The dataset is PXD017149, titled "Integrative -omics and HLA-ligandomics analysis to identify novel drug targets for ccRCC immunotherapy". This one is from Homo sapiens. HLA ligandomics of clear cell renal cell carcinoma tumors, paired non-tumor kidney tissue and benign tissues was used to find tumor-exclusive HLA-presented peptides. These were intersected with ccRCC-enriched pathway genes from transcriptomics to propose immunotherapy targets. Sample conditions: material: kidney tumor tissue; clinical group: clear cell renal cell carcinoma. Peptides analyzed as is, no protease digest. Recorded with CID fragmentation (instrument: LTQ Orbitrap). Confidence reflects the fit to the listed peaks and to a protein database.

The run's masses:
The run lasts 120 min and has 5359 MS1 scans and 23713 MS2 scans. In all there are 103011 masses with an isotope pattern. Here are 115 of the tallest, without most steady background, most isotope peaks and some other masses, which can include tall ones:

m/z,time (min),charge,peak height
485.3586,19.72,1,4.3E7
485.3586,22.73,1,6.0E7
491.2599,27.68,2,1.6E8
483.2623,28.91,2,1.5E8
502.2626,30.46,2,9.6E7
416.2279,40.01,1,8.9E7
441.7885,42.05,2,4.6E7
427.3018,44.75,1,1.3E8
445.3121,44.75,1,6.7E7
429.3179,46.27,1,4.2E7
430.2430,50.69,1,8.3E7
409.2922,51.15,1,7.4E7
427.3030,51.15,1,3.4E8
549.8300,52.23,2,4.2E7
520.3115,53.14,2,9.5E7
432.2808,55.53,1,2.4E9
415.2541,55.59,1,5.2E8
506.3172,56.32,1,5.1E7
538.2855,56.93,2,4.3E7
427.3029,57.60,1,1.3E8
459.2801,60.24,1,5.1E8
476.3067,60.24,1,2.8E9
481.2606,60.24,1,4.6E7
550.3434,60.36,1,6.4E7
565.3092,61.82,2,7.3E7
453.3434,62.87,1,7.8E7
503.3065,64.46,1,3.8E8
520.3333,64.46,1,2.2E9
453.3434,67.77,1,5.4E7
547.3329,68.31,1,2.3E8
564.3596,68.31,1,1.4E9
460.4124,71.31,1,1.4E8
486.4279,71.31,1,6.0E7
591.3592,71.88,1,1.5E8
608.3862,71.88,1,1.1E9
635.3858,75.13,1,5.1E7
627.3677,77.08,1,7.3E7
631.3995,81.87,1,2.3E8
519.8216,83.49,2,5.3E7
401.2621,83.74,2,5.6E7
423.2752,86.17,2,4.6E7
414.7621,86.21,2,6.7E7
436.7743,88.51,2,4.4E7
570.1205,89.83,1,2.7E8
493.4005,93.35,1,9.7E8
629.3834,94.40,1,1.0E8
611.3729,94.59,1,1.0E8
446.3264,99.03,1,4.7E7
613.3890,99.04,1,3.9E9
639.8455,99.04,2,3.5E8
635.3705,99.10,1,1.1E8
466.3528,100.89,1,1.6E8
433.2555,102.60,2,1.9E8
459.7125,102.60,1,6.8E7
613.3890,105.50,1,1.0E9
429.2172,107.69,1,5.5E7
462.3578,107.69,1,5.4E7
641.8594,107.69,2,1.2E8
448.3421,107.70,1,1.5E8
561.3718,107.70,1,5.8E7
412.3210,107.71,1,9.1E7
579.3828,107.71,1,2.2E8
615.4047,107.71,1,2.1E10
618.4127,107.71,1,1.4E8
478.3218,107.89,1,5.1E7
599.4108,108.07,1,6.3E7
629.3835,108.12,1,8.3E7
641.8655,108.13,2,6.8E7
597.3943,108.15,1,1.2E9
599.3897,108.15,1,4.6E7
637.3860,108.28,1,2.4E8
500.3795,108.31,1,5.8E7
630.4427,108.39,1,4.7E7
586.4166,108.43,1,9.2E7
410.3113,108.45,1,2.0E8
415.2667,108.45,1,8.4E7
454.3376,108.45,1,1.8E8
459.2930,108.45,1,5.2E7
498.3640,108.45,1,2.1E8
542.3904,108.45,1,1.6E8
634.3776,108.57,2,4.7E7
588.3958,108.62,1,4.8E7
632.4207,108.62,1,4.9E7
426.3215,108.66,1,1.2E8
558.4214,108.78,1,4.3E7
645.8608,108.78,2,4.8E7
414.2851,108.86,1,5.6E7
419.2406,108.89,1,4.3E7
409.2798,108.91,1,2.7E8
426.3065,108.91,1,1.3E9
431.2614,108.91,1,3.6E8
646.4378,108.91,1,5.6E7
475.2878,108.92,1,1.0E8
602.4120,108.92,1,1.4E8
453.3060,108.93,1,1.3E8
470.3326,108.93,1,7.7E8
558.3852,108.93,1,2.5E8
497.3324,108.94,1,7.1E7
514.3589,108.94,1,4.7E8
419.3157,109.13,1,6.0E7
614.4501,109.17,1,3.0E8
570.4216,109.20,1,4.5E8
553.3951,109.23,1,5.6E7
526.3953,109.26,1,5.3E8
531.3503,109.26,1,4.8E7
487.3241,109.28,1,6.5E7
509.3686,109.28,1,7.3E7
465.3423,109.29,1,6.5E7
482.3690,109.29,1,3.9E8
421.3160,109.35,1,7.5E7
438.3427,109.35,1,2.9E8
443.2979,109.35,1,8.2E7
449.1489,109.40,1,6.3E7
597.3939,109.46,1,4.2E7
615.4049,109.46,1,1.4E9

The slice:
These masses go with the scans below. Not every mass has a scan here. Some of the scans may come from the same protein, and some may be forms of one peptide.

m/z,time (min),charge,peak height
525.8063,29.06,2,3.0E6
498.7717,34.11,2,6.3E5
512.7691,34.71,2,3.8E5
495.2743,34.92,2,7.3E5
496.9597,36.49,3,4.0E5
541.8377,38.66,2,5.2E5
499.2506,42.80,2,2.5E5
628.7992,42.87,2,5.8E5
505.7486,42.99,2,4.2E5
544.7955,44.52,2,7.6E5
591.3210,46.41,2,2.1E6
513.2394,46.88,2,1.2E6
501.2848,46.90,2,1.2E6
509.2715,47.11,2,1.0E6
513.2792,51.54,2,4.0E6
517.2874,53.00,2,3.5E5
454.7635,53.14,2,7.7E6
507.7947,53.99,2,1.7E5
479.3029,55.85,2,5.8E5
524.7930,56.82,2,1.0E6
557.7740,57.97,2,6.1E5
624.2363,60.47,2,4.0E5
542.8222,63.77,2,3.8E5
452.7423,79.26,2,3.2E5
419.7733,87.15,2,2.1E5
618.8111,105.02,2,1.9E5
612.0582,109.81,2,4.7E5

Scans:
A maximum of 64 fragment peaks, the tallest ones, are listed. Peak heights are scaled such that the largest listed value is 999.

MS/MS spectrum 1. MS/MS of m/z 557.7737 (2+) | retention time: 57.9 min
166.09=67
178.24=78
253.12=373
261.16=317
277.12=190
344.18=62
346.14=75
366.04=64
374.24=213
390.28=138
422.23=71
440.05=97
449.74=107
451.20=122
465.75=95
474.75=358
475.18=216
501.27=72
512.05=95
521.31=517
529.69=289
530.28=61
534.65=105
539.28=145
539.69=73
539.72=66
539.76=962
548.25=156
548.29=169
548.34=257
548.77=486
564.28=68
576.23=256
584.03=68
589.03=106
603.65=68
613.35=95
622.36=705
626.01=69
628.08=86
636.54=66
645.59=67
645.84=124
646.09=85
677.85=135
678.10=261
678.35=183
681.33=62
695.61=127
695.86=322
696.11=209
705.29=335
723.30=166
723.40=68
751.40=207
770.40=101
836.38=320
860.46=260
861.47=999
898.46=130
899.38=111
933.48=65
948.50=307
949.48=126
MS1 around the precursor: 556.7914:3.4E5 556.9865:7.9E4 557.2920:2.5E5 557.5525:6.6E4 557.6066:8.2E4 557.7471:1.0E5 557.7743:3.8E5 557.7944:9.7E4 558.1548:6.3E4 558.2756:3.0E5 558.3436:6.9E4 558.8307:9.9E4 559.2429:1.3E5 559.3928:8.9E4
Fragment matches: 261.16 [y2], 346.14 [b3-H2O], 374.24 [y3], 449.74 [y7^2], 475.18 [b4-H2O], 521.31 [y4], 548.77 [prec-H2O^2], 576.23 [b5-H2O], 622.36 [y5], 723.30 [b6-H2O], 751.40 [y6], 836.38 [b7-H2O], 898.46 [y7]
Putative peptide: ESFETFINK (0.99)
Source protein: Cullin-4A (CUL4A, Q13619)

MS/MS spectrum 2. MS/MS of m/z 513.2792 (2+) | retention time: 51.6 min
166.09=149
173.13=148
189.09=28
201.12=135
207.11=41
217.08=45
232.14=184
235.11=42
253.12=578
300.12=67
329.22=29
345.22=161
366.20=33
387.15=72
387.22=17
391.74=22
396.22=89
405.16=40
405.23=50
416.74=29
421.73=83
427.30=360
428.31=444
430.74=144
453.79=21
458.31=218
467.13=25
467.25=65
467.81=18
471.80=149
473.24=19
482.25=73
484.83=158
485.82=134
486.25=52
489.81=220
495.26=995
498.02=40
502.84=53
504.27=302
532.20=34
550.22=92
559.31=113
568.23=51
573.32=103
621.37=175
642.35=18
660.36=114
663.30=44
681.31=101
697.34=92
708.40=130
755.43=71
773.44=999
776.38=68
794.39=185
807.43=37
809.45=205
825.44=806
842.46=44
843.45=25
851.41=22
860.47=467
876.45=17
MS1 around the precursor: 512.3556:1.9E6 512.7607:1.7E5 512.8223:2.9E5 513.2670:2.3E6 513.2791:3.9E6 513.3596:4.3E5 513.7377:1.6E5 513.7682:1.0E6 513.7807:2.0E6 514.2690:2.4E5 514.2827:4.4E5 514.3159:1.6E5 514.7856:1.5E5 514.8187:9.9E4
Fragment matches: 166.09 [y1], 173.13 [a2], 201.12 [b2], 235.11 [y2-H2O], 253.12 [y2], 329.22 [b3], 366.20 [y3], 387.22 [b7^2], 421.73 [b8-H2O^2], 430.74 [b8^2], 467.25 [y4], 559.31 [b5], 642.35 [b6-H2O], 660.36 [b6], 697.34 [y6], 755.43 [b7-H2O], 773.44 [b7], 807.43 [y7-H2O], 825.44 [y7], 842.46 [b8-H2O], 843.45 [b8-NH3], 860.47 [b8]
Putative peptide: TVKTETISF (0.99)
Source protein: Band 4.1-like protein 3 (EPB41L3, Q9Y2J2)

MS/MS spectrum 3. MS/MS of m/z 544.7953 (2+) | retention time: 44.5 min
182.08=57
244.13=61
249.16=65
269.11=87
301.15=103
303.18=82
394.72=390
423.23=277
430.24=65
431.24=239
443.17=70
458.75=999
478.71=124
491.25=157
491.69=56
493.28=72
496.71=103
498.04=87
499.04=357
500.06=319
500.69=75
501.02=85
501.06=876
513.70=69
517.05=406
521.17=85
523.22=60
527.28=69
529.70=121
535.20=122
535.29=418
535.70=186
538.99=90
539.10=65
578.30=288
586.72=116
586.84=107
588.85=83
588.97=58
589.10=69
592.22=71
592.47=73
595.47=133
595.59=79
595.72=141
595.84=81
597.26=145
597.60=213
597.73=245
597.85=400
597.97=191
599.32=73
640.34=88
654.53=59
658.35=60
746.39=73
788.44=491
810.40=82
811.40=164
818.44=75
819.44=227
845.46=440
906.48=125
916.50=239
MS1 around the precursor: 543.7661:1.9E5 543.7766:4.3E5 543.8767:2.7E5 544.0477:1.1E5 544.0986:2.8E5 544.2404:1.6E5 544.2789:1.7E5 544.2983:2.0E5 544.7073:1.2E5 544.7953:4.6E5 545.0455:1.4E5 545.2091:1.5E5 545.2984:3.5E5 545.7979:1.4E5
Fragment matches: 244.13 [b3], 301.15 [b4], 303.18 [y2], 394.72 [y6^2], 423.23 [y7^2], 431.24 [y3], 458.75 [y8^2], 493.28 [b6-H2O], 578.30 [y4], 640.34 [b7-H2O], 658.35 [b7], 788.44 [y6], 845.46 [y7], 916.50 [y8]
Putative peptide: TAAGPLFQQR (0.99)
Source protein: Polyglutamine-binding protein 1 (PQBP1, O60828)

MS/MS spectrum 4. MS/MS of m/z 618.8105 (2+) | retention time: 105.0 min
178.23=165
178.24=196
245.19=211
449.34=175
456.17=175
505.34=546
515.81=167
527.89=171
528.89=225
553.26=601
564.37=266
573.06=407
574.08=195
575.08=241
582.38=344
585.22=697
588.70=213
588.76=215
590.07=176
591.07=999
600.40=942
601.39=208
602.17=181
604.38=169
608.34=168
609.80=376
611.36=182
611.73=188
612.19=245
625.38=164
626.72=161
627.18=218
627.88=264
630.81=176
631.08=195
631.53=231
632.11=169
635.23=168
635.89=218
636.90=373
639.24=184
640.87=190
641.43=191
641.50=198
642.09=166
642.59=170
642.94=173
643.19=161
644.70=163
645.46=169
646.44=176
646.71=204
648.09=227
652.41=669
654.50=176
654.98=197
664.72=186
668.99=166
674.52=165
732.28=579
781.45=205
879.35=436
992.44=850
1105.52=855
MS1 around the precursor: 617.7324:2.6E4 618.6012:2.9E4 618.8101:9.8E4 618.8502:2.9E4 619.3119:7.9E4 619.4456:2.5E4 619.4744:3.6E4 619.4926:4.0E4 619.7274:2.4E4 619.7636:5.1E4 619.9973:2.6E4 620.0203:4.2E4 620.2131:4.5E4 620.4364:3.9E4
Fragment matches: 245.19 [y2], 456.17 [b5], 505.34 [y4], 585.22 [b6], 609.80 [prec-H2O^2], 652.41 [y5], 732.28 [b7], 781.45 [y6], 879.35 [b8], 992.44 [b9], 1105.52 [b10]
Putative peptide: GEPGDEFFIIL (0.99)
Source protein: cAMP-dependent protein kinase type I-alpha regulatory subunit (PRKAR1A, P10644)

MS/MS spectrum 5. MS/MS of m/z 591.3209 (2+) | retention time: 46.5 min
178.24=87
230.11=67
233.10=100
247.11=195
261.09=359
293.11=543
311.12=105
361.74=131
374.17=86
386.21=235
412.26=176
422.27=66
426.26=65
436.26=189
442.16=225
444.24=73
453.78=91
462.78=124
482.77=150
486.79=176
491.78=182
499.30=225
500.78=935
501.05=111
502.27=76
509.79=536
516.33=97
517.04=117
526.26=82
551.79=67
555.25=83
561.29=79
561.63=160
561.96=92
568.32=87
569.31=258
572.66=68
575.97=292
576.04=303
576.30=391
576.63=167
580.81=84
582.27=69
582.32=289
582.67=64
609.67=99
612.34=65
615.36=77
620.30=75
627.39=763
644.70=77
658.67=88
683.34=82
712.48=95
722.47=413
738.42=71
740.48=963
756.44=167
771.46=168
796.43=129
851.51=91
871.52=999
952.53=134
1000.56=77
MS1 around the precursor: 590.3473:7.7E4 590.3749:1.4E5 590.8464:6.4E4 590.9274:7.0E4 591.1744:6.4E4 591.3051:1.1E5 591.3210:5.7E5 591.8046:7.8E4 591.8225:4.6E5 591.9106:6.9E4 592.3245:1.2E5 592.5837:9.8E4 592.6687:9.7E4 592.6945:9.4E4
Fragment matches: 230.11 [b2], 233.10 [int. ME-CO], 261.09 [int. ME], 293.11 [y2-H2O], 311.12 [y2], 361.74 [b6-H2O^2], 374.17 [int. IME], 386.21 [b3], 436.26 [b7^2], 442.16 [y3], 491.78 [b8-H2O^2], 499.30 [b4], 500.78 [b8^2], 502.27 [int. KIME], 555.25 [y4], 582.32 [prec-H2O^2], 627.39 [b5], 683.34 [y5], 712.48 [a6], 722.47 [b6-H2O], 740.48 [b6], 796.43 [y6], 871.52 [b7], 952.53 [y7], 1000.56 [b8]
Putative peptide: TQRLKIMEY (0.99)
Source protein: V-type proton ATPase subunit E 1 (ATP6V1E1, P36543) (or a close relative)

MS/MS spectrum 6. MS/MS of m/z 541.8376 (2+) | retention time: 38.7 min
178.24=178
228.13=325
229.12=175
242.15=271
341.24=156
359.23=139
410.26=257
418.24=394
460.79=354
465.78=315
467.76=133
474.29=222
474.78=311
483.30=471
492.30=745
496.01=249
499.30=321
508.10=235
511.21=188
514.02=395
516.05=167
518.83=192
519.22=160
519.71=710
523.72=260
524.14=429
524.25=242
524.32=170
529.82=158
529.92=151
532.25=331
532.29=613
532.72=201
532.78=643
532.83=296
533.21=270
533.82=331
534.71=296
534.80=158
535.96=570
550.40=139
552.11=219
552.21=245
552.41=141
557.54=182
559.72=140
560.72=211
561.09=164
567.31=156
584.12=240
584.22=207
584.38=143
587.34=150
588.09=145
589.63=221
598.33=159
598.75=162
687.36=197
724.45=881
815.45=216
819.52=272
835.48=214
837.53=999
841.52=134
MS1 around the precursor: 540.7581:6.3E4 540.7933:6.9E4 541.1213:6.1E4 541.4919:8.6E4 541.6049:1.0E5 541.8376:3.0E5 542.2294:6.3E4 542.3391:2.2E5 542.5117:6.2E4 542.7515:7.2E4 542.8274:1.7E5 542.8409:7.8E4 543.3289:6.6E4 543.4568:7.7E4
Fragment matches: 228.13 [y2-H2O], 229.12 [y2-NH3], 242.15 [b2], 359.23 [y3], 410.26 [b7-H2O^2], 474.29 [b8-H2O^2], 474.78 [b8-NH3^2], 483.30 [b8^2], 499.30 [b4], 532.83 [prec-H2O^2], 584.38 [y5], 724.45 [b6], 819.52 [b7-H2O], 837.53 [b7], 841.52 [y7]
Putative peptide: IQRTPKIQV (0.99)
Source protein: Beta-2-microglobulin (B2M, P61769)

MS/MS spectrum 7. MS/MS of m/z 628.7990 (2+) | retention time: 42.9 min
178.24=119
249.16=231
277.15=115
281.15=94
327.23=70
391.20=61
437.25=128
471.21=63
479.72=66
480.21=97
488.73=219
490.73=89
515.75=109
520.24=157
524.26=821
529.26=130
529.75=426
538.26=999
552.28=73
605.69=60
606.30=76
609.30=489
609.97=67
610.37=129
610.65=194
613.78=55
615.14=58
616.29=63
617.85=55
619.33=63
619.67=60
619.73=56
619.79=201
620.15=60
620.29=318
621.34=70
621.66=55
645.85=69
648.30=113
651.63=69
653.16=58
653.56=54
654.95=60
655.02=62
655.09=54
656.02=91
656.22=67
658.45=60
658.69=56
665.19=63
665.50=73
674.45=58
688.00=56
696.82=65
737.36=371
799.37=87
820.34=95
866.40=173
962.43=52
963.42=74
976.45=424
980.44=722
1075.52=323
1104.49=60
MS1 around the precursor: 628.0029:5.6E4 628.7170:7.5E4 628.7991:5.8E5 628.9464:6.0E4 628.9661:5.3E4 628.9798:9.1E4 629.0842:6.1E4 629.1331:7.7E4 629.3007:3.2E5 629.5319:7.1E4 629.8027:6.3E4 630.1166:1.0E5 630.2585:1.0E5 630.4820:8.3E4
Fragment matches: 249.16 [a2], 277.15 [b2], 281.15 [y2], 391.20 [b3], 437.25 [y3], 479.72 [b8-H2O^2], 480.21 [b8-NH3^2], 488.73 [b8^2], 490.73 [y8^2], 520.24 [b4], 529.26 [b9-H2O^2], 529.75 [b9-NH3^2], 538.26 [b9^2], 552.28 [y4], 609.30 [y5], 619.79 [prec-H2O^2], 620.29 [prec-NH3^2], 648.30 [b5], 737.36 [y6], 820.34 [b7], 866.40 [y7], 962.43 [y8-H2O], 963.42 [y8-NH3], 976.45 [b8], 980.44 [y8], 1075.52 [b9]
Putative peptide: YLNEQGDRVY (0.99)
Source protein: H/ACA ribonucleoprotein complex subunit 3 (NOP10, Q9NPE3)

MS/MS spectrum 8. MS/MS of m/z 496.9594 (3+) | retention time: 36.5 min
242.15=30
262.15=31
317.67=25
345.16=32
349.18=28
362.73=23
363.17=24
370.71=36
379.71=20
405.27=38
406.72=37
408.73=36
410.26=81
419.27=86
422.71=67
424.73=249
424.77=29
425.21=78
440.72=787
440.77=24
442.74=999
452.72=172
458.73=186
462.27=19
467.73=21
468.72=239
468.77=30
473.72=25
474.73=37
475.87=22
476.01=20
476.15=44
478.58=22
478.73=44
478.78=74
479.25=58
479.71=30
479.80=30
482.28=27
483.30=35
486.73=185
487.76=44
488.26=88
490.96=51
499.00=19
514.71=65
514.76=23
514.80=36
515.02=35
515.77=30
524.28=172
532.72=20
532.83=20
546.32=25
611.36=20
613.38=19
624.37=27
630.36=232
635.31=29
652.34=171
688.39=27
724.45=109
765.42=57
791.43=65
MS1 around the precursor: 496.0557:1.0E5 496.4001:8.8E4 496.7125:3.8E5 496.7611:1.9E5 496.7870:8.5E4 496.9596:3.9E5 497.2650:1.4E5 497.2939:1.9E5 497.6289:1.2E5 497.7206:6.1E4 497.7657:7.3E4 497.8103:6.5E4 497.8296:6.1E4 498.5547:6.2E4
Relative to scan 6, this peptide measures about 406.20 Da heavier. Recurring here: scan 6's b2, b6 and b8^2. Shifted by that mass: that scan's y3 to 765.42 (y6 here).
Fragment matches: 242.15 [b2], 262.15 [y2], 317.67 [y5-H2O^2], 362.73 [b6^2], 410.26 [b7-H2O^2], 419.27 [b7^2], 425.21 [y3], 483.30 [b8^2], 490.96 [prec-H2O^3], 524.28 [y4], 532.83 [b9^2], 546.32 [y9^2], 624.37 [y10^2], 635.31 [y5-NH3], 652.34 [y5], 688.39 [y11^2], 724.45 [b6], 765.42 [y6]
Putative peptide: IQRTPKIQVYSR (0.99)
Source protein: Beta-2-microglobulin (B2M, P61769)

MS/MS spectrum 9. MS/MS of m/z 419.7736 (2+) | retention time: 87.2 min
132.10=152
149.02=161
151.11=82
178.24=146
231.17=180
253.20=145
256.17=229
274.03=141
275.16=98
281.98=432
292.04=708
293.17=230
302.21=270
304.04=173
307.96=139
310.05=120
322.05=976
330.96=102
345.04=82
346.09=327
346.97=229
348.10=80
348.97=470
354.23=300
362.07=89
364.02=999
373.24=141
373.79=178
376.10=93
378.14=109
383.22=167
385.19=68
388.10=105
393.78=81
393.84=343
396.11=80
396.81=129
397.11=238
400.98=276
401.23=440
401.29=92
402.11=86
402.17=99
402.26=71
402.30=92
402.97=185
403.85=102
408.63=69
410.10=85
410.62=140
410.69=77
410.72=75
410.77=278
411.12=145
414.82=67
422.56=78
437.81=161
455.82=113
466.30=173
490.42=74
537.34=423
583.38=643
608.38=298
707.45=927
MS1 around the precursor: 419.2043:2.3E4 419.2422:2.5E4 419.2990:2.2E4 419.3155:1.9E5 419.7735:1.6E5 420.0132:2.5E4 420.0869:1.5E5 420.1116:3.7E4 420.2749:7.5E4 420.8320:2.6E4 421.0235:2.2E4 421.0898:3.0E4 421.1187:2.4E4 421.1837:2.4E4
Fragment matches: 132.10 [y1], 231.17 [y2], 256.17 [b3], 302.21 [y3], 373.24 [y4], 410.77 [prec-H2O^2], 466.30 [b5], 537.34 [b6], 583.38 [y6], 608.38 [b7], 707.45 [b8]
Putative peptide: AAIPIAAVL (0.99)
Source protein: ATP-binding cassette sub-family C member 9 (ABCC9, O60706)

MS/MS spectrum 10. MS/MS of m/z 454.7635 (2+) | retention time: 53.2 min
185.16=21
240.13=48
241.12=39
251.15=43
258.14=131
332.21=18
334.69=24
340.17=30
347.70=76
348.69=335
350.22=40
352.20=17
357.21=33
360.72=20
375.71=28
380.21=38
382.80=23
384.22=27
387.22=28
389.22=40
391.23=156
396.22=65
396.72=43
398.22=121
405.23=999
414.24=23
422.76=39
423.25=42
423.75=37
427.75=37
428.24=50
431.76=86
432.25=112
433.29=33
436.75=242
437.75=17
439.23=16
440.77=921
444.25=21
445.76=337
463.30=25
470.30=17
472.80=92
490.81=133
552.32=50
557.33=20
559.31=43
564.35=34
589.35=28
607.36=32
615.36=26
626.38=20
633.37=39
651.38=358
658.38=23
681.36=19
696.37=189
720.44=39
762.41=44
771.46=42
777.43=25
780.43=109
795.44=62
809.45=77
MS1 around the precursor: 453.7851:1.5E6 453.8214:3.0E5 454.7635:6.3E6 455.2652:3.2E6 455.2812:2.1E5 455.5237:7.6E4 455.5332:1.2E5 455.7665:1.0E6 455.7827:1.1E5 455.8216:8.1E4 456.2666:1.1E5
Fragment matches: 251.15 [b2], 352.20 [b3], 357.21 [y4], 439.23 [b4], 445.76 [prec-H2O^2], 470.30 [y5], 552.32 [b5], 557.33 [y6], 658.38 [y7], 771.46 [y8]
Putative peptide: HLTSLALPG (0.70); or VIHLDQAL (0.10); or something unlisted (0.20)
Source protein: Period circadian protein homolog 2 (PER2, O15055), if the peptide is right

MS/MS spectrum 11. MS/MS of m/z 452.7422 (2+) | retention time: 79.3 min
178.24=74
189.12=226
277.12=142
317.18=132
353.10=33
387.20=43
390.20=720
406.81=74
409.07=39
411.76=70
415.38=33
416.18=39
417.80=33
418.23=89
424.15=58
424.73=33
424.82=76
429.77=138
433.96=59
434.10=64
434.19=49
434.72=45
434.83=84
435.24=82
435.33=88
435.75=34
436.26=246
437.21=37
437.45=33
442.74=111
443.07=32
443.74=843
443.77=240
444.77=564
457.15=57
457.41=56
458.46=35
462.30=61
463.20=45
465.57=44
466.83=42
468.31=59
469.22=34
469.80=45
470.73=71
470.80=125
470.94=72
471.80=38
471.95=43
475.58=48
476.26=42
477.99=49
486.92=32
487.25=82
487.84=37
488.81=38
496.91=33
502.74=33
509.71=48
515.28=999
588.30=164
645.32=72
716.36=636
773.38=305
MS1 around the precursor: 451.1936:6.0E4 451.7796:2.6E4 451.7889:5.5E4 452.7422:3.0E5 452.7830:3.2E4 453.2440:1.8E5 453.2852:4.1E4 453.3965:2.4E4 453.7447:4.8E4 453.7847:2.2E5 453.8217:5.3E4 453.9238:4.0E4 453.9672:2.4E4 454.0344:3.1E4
Fragment matches: 189.12 [y2], 277.12 [b2], 317.18 [y4], 390.20 [b3], 418.23 [y5], 443.74 [prec-H2O^2], 487.25 [b4], 515.28 [y6], 588.30 [b5], 645.32 [b6], 716.36 [b7], 773.38 [b8]
Putative peptide: FELPTGAGL (0.99)
Source protein: Apolipoprotein B-100 (APOB, P04114)

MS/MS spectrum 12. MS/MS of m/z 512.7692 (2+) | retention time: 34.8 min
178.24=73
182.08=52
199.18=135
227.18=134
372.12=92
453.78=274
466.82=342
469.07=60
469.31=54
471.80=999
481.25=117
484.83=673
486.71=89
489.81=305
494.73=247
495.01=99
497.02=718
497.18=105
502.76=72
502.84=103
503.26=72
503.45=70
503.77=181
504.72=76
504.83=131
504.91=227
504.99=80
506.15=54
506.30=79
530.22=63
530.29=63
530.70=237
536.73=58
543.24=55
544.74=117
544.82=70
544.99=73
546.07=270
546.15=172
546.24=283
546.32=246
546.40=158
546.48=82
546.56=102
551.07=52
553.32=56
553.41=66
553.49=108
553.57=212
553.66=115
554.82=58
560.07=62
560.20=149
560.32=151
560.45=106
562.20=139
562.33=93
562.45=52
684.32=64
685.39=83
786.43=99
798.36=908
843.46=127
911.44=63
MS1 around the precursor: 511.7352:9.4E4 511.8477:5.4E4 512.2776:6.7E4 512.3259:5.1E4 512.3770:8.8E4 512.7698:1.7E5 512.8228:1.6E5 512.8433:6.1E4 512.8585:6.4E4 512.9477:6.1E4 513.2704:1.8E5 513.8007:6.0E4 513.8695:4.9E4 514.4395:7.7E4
Fragment matches: 182.08 [y1], 199.18 [a2], 227.18 [b2], 469.31 [b4], 503.77 [prec-H2O^2], 684.32 [y6], 685.39 [b6], 786.43 [b7], 798.36 [y7], 843.46 [b8], 911.44 [y8]
Putative peptide: ILNKSETGY (0.99)
Source protein: Ubiquitin carboxyl-terminal hydrolase 47 (USP47, Q96K76)

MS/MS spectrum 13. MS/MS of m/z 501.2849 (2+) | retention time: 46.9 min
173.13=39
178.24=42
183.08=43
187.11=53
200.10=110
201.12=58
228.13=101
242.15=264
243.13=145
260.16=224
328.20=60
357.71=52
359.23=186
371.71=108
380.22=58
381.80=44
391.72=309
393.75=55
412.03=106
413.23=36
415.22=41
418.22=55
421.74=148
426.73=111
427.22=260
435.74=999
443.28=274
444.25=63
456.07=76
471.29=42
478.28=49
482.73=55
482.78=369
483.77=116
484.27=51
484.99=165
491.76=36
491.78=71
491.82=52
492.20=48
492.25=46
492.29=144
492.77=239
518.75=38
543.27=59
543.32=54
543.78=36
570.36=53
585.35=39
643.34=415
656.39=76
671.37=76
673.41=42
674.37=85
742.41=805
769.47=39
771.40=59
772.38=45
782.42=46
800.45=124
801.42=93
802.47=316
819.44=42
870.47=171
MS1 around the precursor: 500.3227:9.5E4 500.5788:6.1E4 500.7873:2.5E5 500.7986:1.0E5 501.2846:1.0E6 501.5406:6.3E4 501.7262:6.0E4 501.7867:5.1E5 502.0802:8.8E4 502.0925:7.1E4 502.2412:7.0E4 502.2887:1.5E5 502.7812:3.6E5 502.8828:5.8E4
Fragment matches: 183.08 [b2-NH3], 200.10 [b2], 228.13 [int. VQ], 242.15 [y2-H2O], 243.13 [y2-NH3], 260.16 [y2], 328.20 [b3], 359.23 [y3], 371.71 [b7^2], 415.22 [int. SDIV], 426.73 [b8-H2O^2], 427.22 [b8-NH3^2], 435.74 [b8^2], 444.25 [int. KSDI], 492.77 [prec-NH3^2], 643.34 [b6], 674.37 [y6], 742.41 [b7], 802.47 [y7], 870.47 [b8]
Putative peptide: AQKSDIVQL (0.99)
Source protein: Vigilin (HDLBP, Q00341)

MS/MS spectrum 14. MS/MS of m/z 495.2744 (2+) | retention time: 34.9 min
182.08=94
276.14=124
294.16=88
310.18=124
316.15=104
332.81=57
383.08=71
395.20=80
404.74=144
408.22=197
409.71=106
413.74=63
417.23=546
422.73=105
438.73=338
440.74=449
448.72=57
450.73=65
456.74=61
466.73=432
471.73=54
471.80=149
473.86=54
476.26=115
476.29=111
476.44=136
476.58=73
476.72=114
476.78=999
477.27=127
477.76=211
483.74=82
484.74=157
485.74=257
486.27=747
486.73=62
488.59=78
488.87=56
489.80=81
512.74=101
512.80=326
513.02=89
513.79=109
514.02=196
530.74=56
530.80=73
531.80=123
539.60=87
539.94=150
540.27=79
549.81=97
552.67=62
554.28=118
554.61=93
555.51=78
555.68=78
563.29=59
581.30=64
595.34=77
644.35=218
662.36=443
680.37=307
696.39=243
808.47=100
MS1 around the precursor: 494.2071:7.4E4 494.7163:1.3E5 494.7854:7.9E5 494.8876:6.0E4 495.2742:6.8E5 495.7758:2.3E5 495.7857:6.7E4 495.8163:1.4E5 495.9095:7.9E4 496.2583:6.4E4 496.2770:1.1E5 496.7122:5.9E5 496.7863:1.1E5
Fragment matches: 182.08 [y1], 276.14 [b3-H2O], 294.16 [b3], 310.18 [y2], 395.20 [b4], 404.74 [b8^2], 408.22 [y7-H2O^2], 417.23 [y7^2], 476.26 [b5-H2O], 486.27 [prec-H2O^2], 563.29 [b6-H2O], 581.30 [b6], 595.34 [y5], 662.36 [b7-H2O], 680.37 [b7], 696.39 [y6], 808.47 [b8]
Putative peptide: GVHTVSVKY (0.99)
Source protein: Filamin-B (FLNB, O75369)

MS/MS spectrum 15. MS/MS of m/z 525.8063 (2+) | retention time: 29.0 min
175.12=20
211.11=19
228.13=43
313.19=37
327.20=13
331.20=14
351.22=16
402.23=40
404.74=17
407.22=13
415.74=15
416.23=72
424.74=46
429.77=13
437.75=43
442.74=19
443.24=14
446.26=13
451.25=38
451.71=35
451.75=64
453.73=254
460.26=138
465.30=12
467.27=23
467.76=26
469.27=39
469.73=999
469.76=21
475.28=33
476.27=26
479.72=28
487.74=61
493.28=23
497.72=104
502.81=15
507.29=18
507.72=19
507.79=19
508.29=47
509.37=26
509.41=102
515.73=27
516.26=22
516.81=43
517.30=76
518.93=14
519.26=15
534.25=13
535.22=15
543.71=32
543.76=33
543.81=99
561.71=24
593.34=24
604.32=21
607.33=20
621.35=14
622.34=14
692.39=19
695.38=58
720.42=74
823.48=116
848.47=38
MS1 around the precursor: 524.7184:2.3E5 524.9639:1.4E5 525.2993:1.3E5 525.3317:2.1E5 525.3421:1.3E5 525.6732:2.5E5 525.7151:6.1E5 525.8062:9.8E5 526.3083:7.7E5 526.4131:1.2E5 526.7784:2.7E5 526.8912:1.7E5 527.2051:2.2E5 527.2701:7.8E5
Fragment matches: 211.11 [b2-NH3], 228.13 [b2], 313.19 [y3-H2O], 331.20 [y3], 415.74 [b7-H2O^2], 416.23 [b7-NH3^2], 424.74 [b7^2], 451.25 [b8-H2O^2], 451.75 [b8-NH3^2], 460.26 [b8^2], 467.76 [y8-NH3^2], 475.28 [b4-H2O], 476.27 [y8^2], 493.28 [b4], 516.81 [prec-H2O^2], 517.30 [prec-NH3^2], 607.33 [b5], 695.38 [y6], 720.42 [b6], 823.48 [y7], 848.47 [b7]
Putative peptide: VQKHNIQAL (0.99)
Source protein: cAMP-dependent protein kinase type I-alpha regulatory subunit (PRKAR1A, P10644)

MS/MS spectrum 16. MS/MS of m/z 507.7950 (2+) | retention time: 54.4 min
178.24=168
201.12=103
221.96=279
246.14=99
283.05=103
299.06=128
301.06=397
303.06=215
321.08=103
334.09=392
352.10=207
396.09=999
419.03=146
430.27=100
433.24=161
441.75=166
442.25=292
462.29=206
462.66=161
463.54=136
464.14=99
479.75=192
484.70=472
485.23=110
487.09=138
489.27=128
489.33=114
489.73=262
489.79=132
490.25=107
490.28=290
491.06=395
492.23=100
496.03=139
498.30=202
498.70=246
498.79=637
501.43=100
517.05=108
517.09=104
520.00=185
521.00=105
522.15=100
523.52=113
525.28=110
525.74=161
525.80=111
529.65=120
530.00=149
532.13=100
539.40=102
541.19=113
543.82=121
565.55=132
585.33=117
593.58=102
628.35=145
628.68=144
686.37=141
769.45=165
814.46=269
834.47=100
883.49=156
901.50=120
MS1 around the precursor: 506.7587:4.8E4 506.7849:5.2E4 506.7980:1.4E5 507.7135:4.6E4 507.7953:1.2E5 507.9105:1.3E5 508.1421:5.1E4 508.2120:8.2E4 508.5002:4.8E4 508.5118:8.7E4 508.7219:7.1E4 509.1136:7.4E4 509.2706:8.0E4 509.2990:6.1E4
Fragment matches: 201.12 [b2], 246.14 [y2], 430.27 [b4], 433.24 [b8-H2O^2], 442.25 [b8^2], 498.79 [prec-H2O^2], 585.33 [y5], 686.37 [y6], 769.45 [b7], 814.46 [y7], 883.49 [b8], 901.50 [y8]
Putative peptide: LSKTPELNL (0.99)
Source protein: Calnexin (CANX, P27824)

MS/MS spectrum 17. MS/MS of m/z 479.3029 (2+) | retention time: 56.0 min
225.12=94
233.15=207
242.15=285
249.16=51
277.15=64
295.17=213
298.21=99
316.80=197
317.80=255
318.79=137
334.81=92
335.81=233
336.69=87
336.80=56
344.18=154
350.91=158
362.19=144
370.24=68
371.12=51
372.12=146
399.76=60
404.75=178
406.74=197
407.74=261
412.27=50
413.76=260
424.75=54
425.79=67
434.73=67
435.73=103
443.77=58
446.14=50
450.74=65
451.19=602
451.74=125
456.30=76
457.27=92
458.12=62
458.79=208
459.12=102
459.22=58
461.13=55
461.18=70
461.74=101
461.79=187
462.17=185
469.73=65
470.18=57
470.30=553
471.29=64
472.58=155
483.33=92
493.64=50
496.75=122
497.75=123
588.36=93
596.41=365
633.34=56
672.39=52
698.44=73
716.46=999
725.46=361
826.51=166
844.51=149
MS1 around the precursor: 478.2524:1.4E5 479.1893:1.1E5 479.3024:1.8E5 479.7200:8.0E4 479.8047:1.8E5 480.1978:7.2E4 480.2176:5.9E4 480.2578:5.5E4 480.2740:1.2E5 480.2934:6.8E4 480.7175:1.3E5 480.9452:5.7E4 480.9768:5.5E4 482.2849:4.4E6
Fragment matches: 225.12 [b2-NH3], 233.15 [y2], 242.15 [b2], 344.18 [y3-H2O], 362.19 [y3], 370.24 [b3], 404.75 [b7-H2O^2], 413.76 [b7^2], 457.27 [y4-H2O], 470.30 [prec-H2O^2], 483.33 [b4], 588.36 [y5], 596.41 [b5], 698.44 [y6-H2O], 716.46 [y6], 725.46 [b6], 826.51 [b7], 844.51 [y7]
Putative peptide: IQKIIETL (0.99)
Source protein: Prefoldin subunit 2 (PFDN2, Q9UHV9)

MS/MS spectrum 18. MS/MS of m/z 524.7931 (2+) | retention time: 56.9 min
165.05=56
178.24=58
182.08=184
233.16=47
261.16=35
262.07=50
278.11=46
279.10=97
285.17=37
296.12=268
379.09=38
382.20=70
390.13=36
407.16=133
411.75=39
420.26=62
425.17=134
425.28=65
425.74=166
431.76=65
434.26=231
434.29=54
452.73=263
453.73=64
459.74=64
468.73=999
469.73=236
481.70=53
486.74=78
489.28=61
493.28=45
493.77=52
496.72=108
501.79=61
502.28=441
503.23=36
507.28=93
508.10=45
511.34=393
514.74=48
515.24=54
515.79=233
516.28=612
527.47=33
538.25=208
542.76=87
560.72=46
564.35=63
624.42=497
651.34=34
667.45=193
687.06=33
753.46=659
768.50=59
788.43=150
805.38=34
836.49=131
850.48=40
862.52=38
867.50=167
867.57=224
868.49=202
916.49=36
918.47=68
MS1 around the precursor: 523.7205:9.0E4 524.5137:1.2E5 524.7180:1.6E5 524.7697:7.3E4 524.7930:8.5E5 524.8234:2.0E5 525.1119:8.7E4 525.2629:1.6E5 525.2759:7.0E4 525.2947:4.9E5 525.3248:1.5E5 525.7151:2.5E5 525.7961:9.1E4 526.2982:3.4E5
Fragment matches: 182.08 [y1], 278.11 [y2-H2O], 279.10 [y2-NH3], 285.17 [b3], 296.12 [y2], 407.16 [y3-H2O], 425.17 [y3], 425.74 [b8-NH3^2], 434.26 [b8^2], 489.28 [y8^2], 511.34 [b5], 515.79 [prec-H2O^2], 516.28 [prec-NH3^2], 538.25 [y4], 624.42 [b6], 651.34 [y5], 753.46 [b7], 850.48 [b8-NH3], 867.50 [b8]
Putative peptide: AGRLLLENY (0.98)
Source protein: Ubiquitin-conjugating enzyme E2 S (UBE2S, Q16763)

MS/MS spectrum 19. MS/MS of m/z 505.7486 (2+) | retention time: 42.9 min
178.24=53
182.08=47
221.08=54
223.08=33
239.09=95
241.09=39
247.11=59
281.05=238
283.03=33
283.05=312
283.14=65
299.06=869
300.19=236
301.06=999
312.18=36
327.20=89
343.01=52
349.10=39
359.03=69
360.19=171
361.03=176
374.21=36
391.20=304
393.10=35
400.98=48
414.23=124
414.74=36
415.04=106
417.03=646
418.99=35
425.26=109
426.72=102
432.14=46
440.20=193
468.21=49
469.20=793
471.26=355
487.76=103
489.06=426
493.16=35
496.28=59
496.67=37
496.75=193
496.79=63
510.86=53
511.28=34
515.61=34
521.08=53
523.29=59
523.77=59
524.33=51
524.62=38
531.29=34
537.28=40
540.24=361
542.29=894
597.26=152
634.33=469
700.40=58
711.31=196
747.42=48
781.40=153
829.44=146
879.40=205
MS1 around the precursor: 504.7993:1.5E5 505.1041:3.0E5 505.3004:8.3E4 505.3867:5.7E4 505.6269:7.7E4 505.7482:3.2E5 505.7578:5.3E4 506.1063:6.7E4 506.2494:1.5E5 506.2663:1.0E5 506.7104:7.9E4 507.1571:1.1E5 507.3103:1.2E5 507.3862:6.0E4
Fragment matches: 283.14 [int. PGQ], 300.19 [y3], 414.23 [y4], 469.20 [b5], 471.26 [y5], 496.75 [prec-H2O^2], 540.24 [b6], 542.29 [y6], 597.26 [b7], 711.31 [b8], 879.40 [b10]
Putative peptide: GEPGQAGNPAL (0.99)
Source protein: Filamin-B (FLNB, O75369)

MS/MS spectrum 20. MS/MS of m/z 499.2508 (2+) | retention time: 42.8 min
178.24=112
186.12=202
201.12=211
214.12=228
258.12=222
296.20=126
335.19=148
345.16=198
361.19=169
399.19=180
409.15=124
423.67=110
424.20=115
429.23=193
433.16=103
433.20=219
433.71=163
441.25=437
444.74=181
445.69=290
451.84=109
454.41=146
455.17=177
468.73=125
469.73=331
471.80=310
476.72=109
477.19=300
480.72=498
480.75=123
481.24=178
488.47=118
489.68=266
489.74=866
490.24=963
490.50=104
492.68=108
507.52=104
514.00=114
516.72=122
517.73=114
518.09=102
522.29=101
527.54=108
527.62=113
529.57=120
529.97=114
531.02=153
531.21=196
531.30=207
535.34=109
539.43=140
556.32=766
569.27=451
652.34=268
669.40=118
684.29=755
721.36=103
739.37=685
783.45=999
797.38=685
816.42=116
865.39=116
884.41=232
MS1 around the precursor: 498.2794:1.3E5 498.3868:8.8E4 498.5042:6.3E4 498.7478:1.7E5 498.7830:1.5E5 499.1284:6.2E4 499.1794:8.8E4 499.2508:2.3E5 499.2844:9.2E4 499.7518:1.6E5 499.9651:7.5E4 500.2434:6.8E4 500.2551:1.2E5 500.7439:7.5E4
Fragment matches: 201.12 [b2], 296.20 [b3-H2O], 399.19 [y7^2], 429.23 [b4], 569.27 [y5], 684.29 [y6], 797.38 [y7], 816.42 [b8], 884.41 [y8]
Putative peptide: ISIDGSRSY (0.90); or ISLDPQTSH (0.05)
Source protein: Structural maintenance of chromosomes protein 6 (SMC6, Q96SB8)

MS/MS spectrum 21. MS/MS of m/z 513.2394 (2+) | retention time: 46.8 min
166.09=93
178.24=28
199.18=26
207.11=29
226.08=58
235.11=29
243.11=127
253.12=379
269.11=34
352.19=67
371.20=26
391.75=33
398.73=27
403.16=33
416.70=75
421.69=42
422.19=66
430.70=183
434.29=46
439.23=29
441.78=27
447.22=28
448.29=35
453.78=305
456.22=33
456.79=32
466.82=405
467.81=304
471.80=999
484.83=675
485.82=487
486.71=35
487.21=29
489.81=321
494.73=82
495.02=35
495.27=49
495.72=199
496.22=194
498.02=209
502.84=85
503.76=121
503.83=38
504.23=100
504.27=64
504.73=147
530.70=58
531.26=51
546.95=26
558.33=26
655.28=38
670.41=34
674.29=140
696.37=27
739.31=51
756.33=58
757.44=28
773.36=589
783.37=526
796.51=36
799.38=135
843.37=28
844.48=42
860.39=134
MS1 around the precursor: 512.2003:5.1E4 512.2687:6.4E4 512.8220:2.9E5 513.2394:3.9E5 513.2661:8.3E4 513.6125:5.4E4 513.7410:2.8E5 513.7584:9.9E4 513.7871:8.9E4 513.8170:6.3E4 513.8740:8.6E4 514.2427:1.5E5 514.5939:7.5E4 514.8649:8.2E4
Fragment matches: 166.09 [y1], 226.08 [b2-NH3], 235.11 [y2-H2O], 243.11 [b2], 253.12 [y2], 352.19 [y3], 371.20 [b3], 403.16 [int. DGMV], 421.69 [b8-H2O^2], 422.19 [b8-NH3^2], 430.70 [b8^2], 456.22 [y8^2], 504.73 [prec-NH3^2], 655.28 [y6], 674.29 [b6], 756.33 [b7-NH3], 773.36 [b7], 783.37 [y7], 843.37 [b8-NH3], 860.39 [b8]
Putative peptide: NQKDGMVSF (0.99)
Source protein: COP9 signalosome complex subunit 3 (COPS3, Q9UNS2)

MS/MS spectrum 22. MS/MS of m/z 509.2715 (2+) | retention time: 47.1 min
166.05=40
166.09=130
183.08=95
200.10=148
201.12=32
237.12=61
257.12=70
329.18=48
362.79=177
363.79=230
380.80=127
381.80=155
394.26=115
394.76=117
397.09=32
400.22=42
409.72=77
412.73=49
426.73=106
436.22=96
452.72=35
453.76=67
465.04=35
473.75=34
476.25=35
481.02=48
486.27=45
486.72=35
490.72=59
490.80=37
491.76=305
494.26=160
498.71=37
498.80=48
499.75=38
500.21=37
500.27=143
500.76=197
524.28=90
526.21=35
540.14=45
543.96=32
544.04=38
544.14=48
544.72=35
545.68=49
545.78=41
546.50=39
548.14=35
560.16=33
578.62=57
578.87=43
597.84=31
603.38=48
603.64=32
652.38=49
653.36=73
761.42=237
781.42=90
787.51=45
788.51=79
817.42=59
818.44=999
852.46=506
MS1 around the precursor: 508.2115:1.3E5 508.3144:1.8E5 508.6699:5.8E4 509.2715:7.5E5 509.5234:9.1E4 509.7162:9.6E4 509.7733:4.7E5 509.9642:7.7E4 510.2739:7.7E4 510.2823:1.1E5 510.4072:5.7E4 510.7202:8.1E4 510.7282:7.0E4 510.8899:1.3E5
Fragment matches: 166.09 [y1], 183.08 [b2-NH3], 200.10 [b2], 237.12 [y2], 257.12 [b3], 329.18 [int. KEA], 409.72 [y8^2], 426.73 [b9^2], 473.75 [y9^2], 476.25 [y4-H2O], 494.26 [y4], 500.27 [prec-H2O^2], 500.76 [prec-NH3^2], 524.28 [b6], 652.38 [b7], 761.42 [y7], 781.42 [b8], 818.44 [y8], 852.46 [b9]
Putative peptide: AQGPGLKEAF (0.99)
Source protein: Filamin-B (FLNB, O75369)

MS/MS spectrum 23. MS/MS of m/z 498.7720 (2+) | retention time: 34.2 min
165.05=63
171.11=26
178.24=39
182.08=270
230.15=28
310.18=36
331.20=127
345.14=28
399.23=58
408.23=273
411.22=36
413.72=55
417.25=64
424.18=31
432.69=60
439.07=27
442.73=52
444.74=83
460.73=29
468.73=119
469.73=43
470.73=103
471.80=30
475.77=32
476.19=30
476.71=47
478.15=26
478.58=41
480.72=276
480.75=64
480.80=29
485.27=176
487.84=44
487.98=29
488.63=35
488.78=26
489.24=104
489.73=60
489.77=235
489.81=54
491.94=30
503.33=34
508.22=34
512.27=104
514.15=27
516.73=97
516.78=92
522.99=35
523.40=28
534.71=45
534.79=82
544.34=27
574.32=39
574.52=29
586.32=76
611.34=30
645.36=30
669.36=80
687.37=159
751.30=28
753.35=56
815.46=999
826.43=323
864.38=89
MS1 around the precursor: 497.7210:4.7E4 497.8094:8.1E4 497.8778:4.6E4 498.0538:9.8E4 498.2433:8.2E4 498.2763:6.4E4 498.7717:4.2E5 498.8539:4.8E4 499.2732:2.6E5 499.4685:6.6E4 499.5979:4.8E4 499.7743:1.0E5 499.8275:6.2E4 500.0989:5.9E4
Fragment matches: 171.11 [b2], 182.08 [y1], 230.15 [a3], 310.18 [y2], 331.20 [int. TTK], 399.23 [b8-H2O^2], 408.23 [b8^2], 411.22 [y3], 413.72 [y7^2], 485.27 [b5], 489.77 [prec-H2O^2], 512.27 [y4], 586.32 [b6], 611.34 [y5], 669.36 [b7-H2O], 687.37 [b7], 815.46 [b8], 826.43 [y7]
Putative peptide: AVSQVTTKY (0.99)
Source protein: Beta-1,4 N-acetylgalactosaminyltransferase 1 (B4GALNT1, Q00973)

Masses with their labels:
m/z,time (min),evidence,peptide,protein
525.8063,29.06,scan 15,VQKHNIQAL,PRKAR1A
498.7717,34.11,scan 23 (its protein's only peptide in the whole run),AVSQVTTKY,B4GALNT1 (rests on one peptide)
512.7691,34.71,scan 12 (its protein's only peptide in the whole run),ILNKSETGY,USP47 (rests on one peptide)
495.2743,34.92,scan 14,GVHTVSVKY,FLNB
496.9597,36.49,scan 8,IQRTPKIQVYSR,B2M
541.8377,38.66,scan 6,IQRTPKIQV,B2M
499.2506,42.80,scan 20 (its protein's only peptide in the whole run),ISIDGSRSY,SMC6 (rests on one peptide)
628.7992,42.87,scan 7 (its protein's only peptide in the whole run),YLNEQGDRVY,NOP10 (rests on one peptide)
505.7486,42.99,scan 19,GEPGQAGNPAL,FLNB
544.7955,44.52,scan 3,TAAGPLFQQR,PQBP1
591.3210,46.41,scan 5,TQRLKIMEY,ATP6V1E1 (or a close relative)
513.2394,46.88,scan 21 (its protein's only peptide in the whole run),NQKDGMVSF,COPS3 (rests on one peptide)
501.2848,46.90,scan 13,AQKSDIVQL,HDLBP
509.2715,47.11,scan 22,AQGPGLKEAF,FLNB
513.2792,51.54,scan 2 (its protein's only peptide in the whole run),TVKTETISF,EPB41L3 (rests on one peptide)
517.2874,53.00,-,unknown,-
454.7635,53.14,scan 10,HLTSLALPG (uncertain),"PER2, if the peptide is right"
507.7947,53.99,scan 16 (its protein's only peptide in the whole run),LSKTPELNL,CANX (rests on one peptide)
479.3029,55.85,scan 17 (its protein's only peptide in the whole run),IQKIIETL,PFDN2 (rests on one peptide)
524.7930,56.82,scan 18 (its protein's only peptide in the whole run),AGRLLLENY,UBE2S (rests on one peptide)
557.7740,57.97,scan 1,ESFETFINK,CUL4A
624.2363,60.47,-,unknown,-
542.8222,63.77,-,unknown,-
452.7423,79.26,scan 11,FELPTGAGL,APOB
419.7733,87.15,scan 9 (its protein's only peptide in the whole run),AAIPIAAVL,ABCC9 (rests on one peptide)
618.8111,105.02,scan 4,GEPGDEFFIIL,PRKAR1A
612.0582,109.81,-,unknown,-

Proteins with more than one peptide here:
- Scans 4 and 15: 2 peptides of cAMP-dependent protein kinase type I-alpha regulatory subunit (PRKAR1A, P10644). These scans cover residues 22-30 and 286-296 of its 381 residues.
- Scans 6 and 8: 2 peptides of Beta-2-microglobulin (B2M, P61769). These scans cover residues 21-32 of its 119 residues.
- Scans 14, 19 and 22: 3 peptides of Filamin-B (FLNB, O75369). These scans cover residues 1333-1342, 2163-2171 and 2376-2386 of its 2602 residues.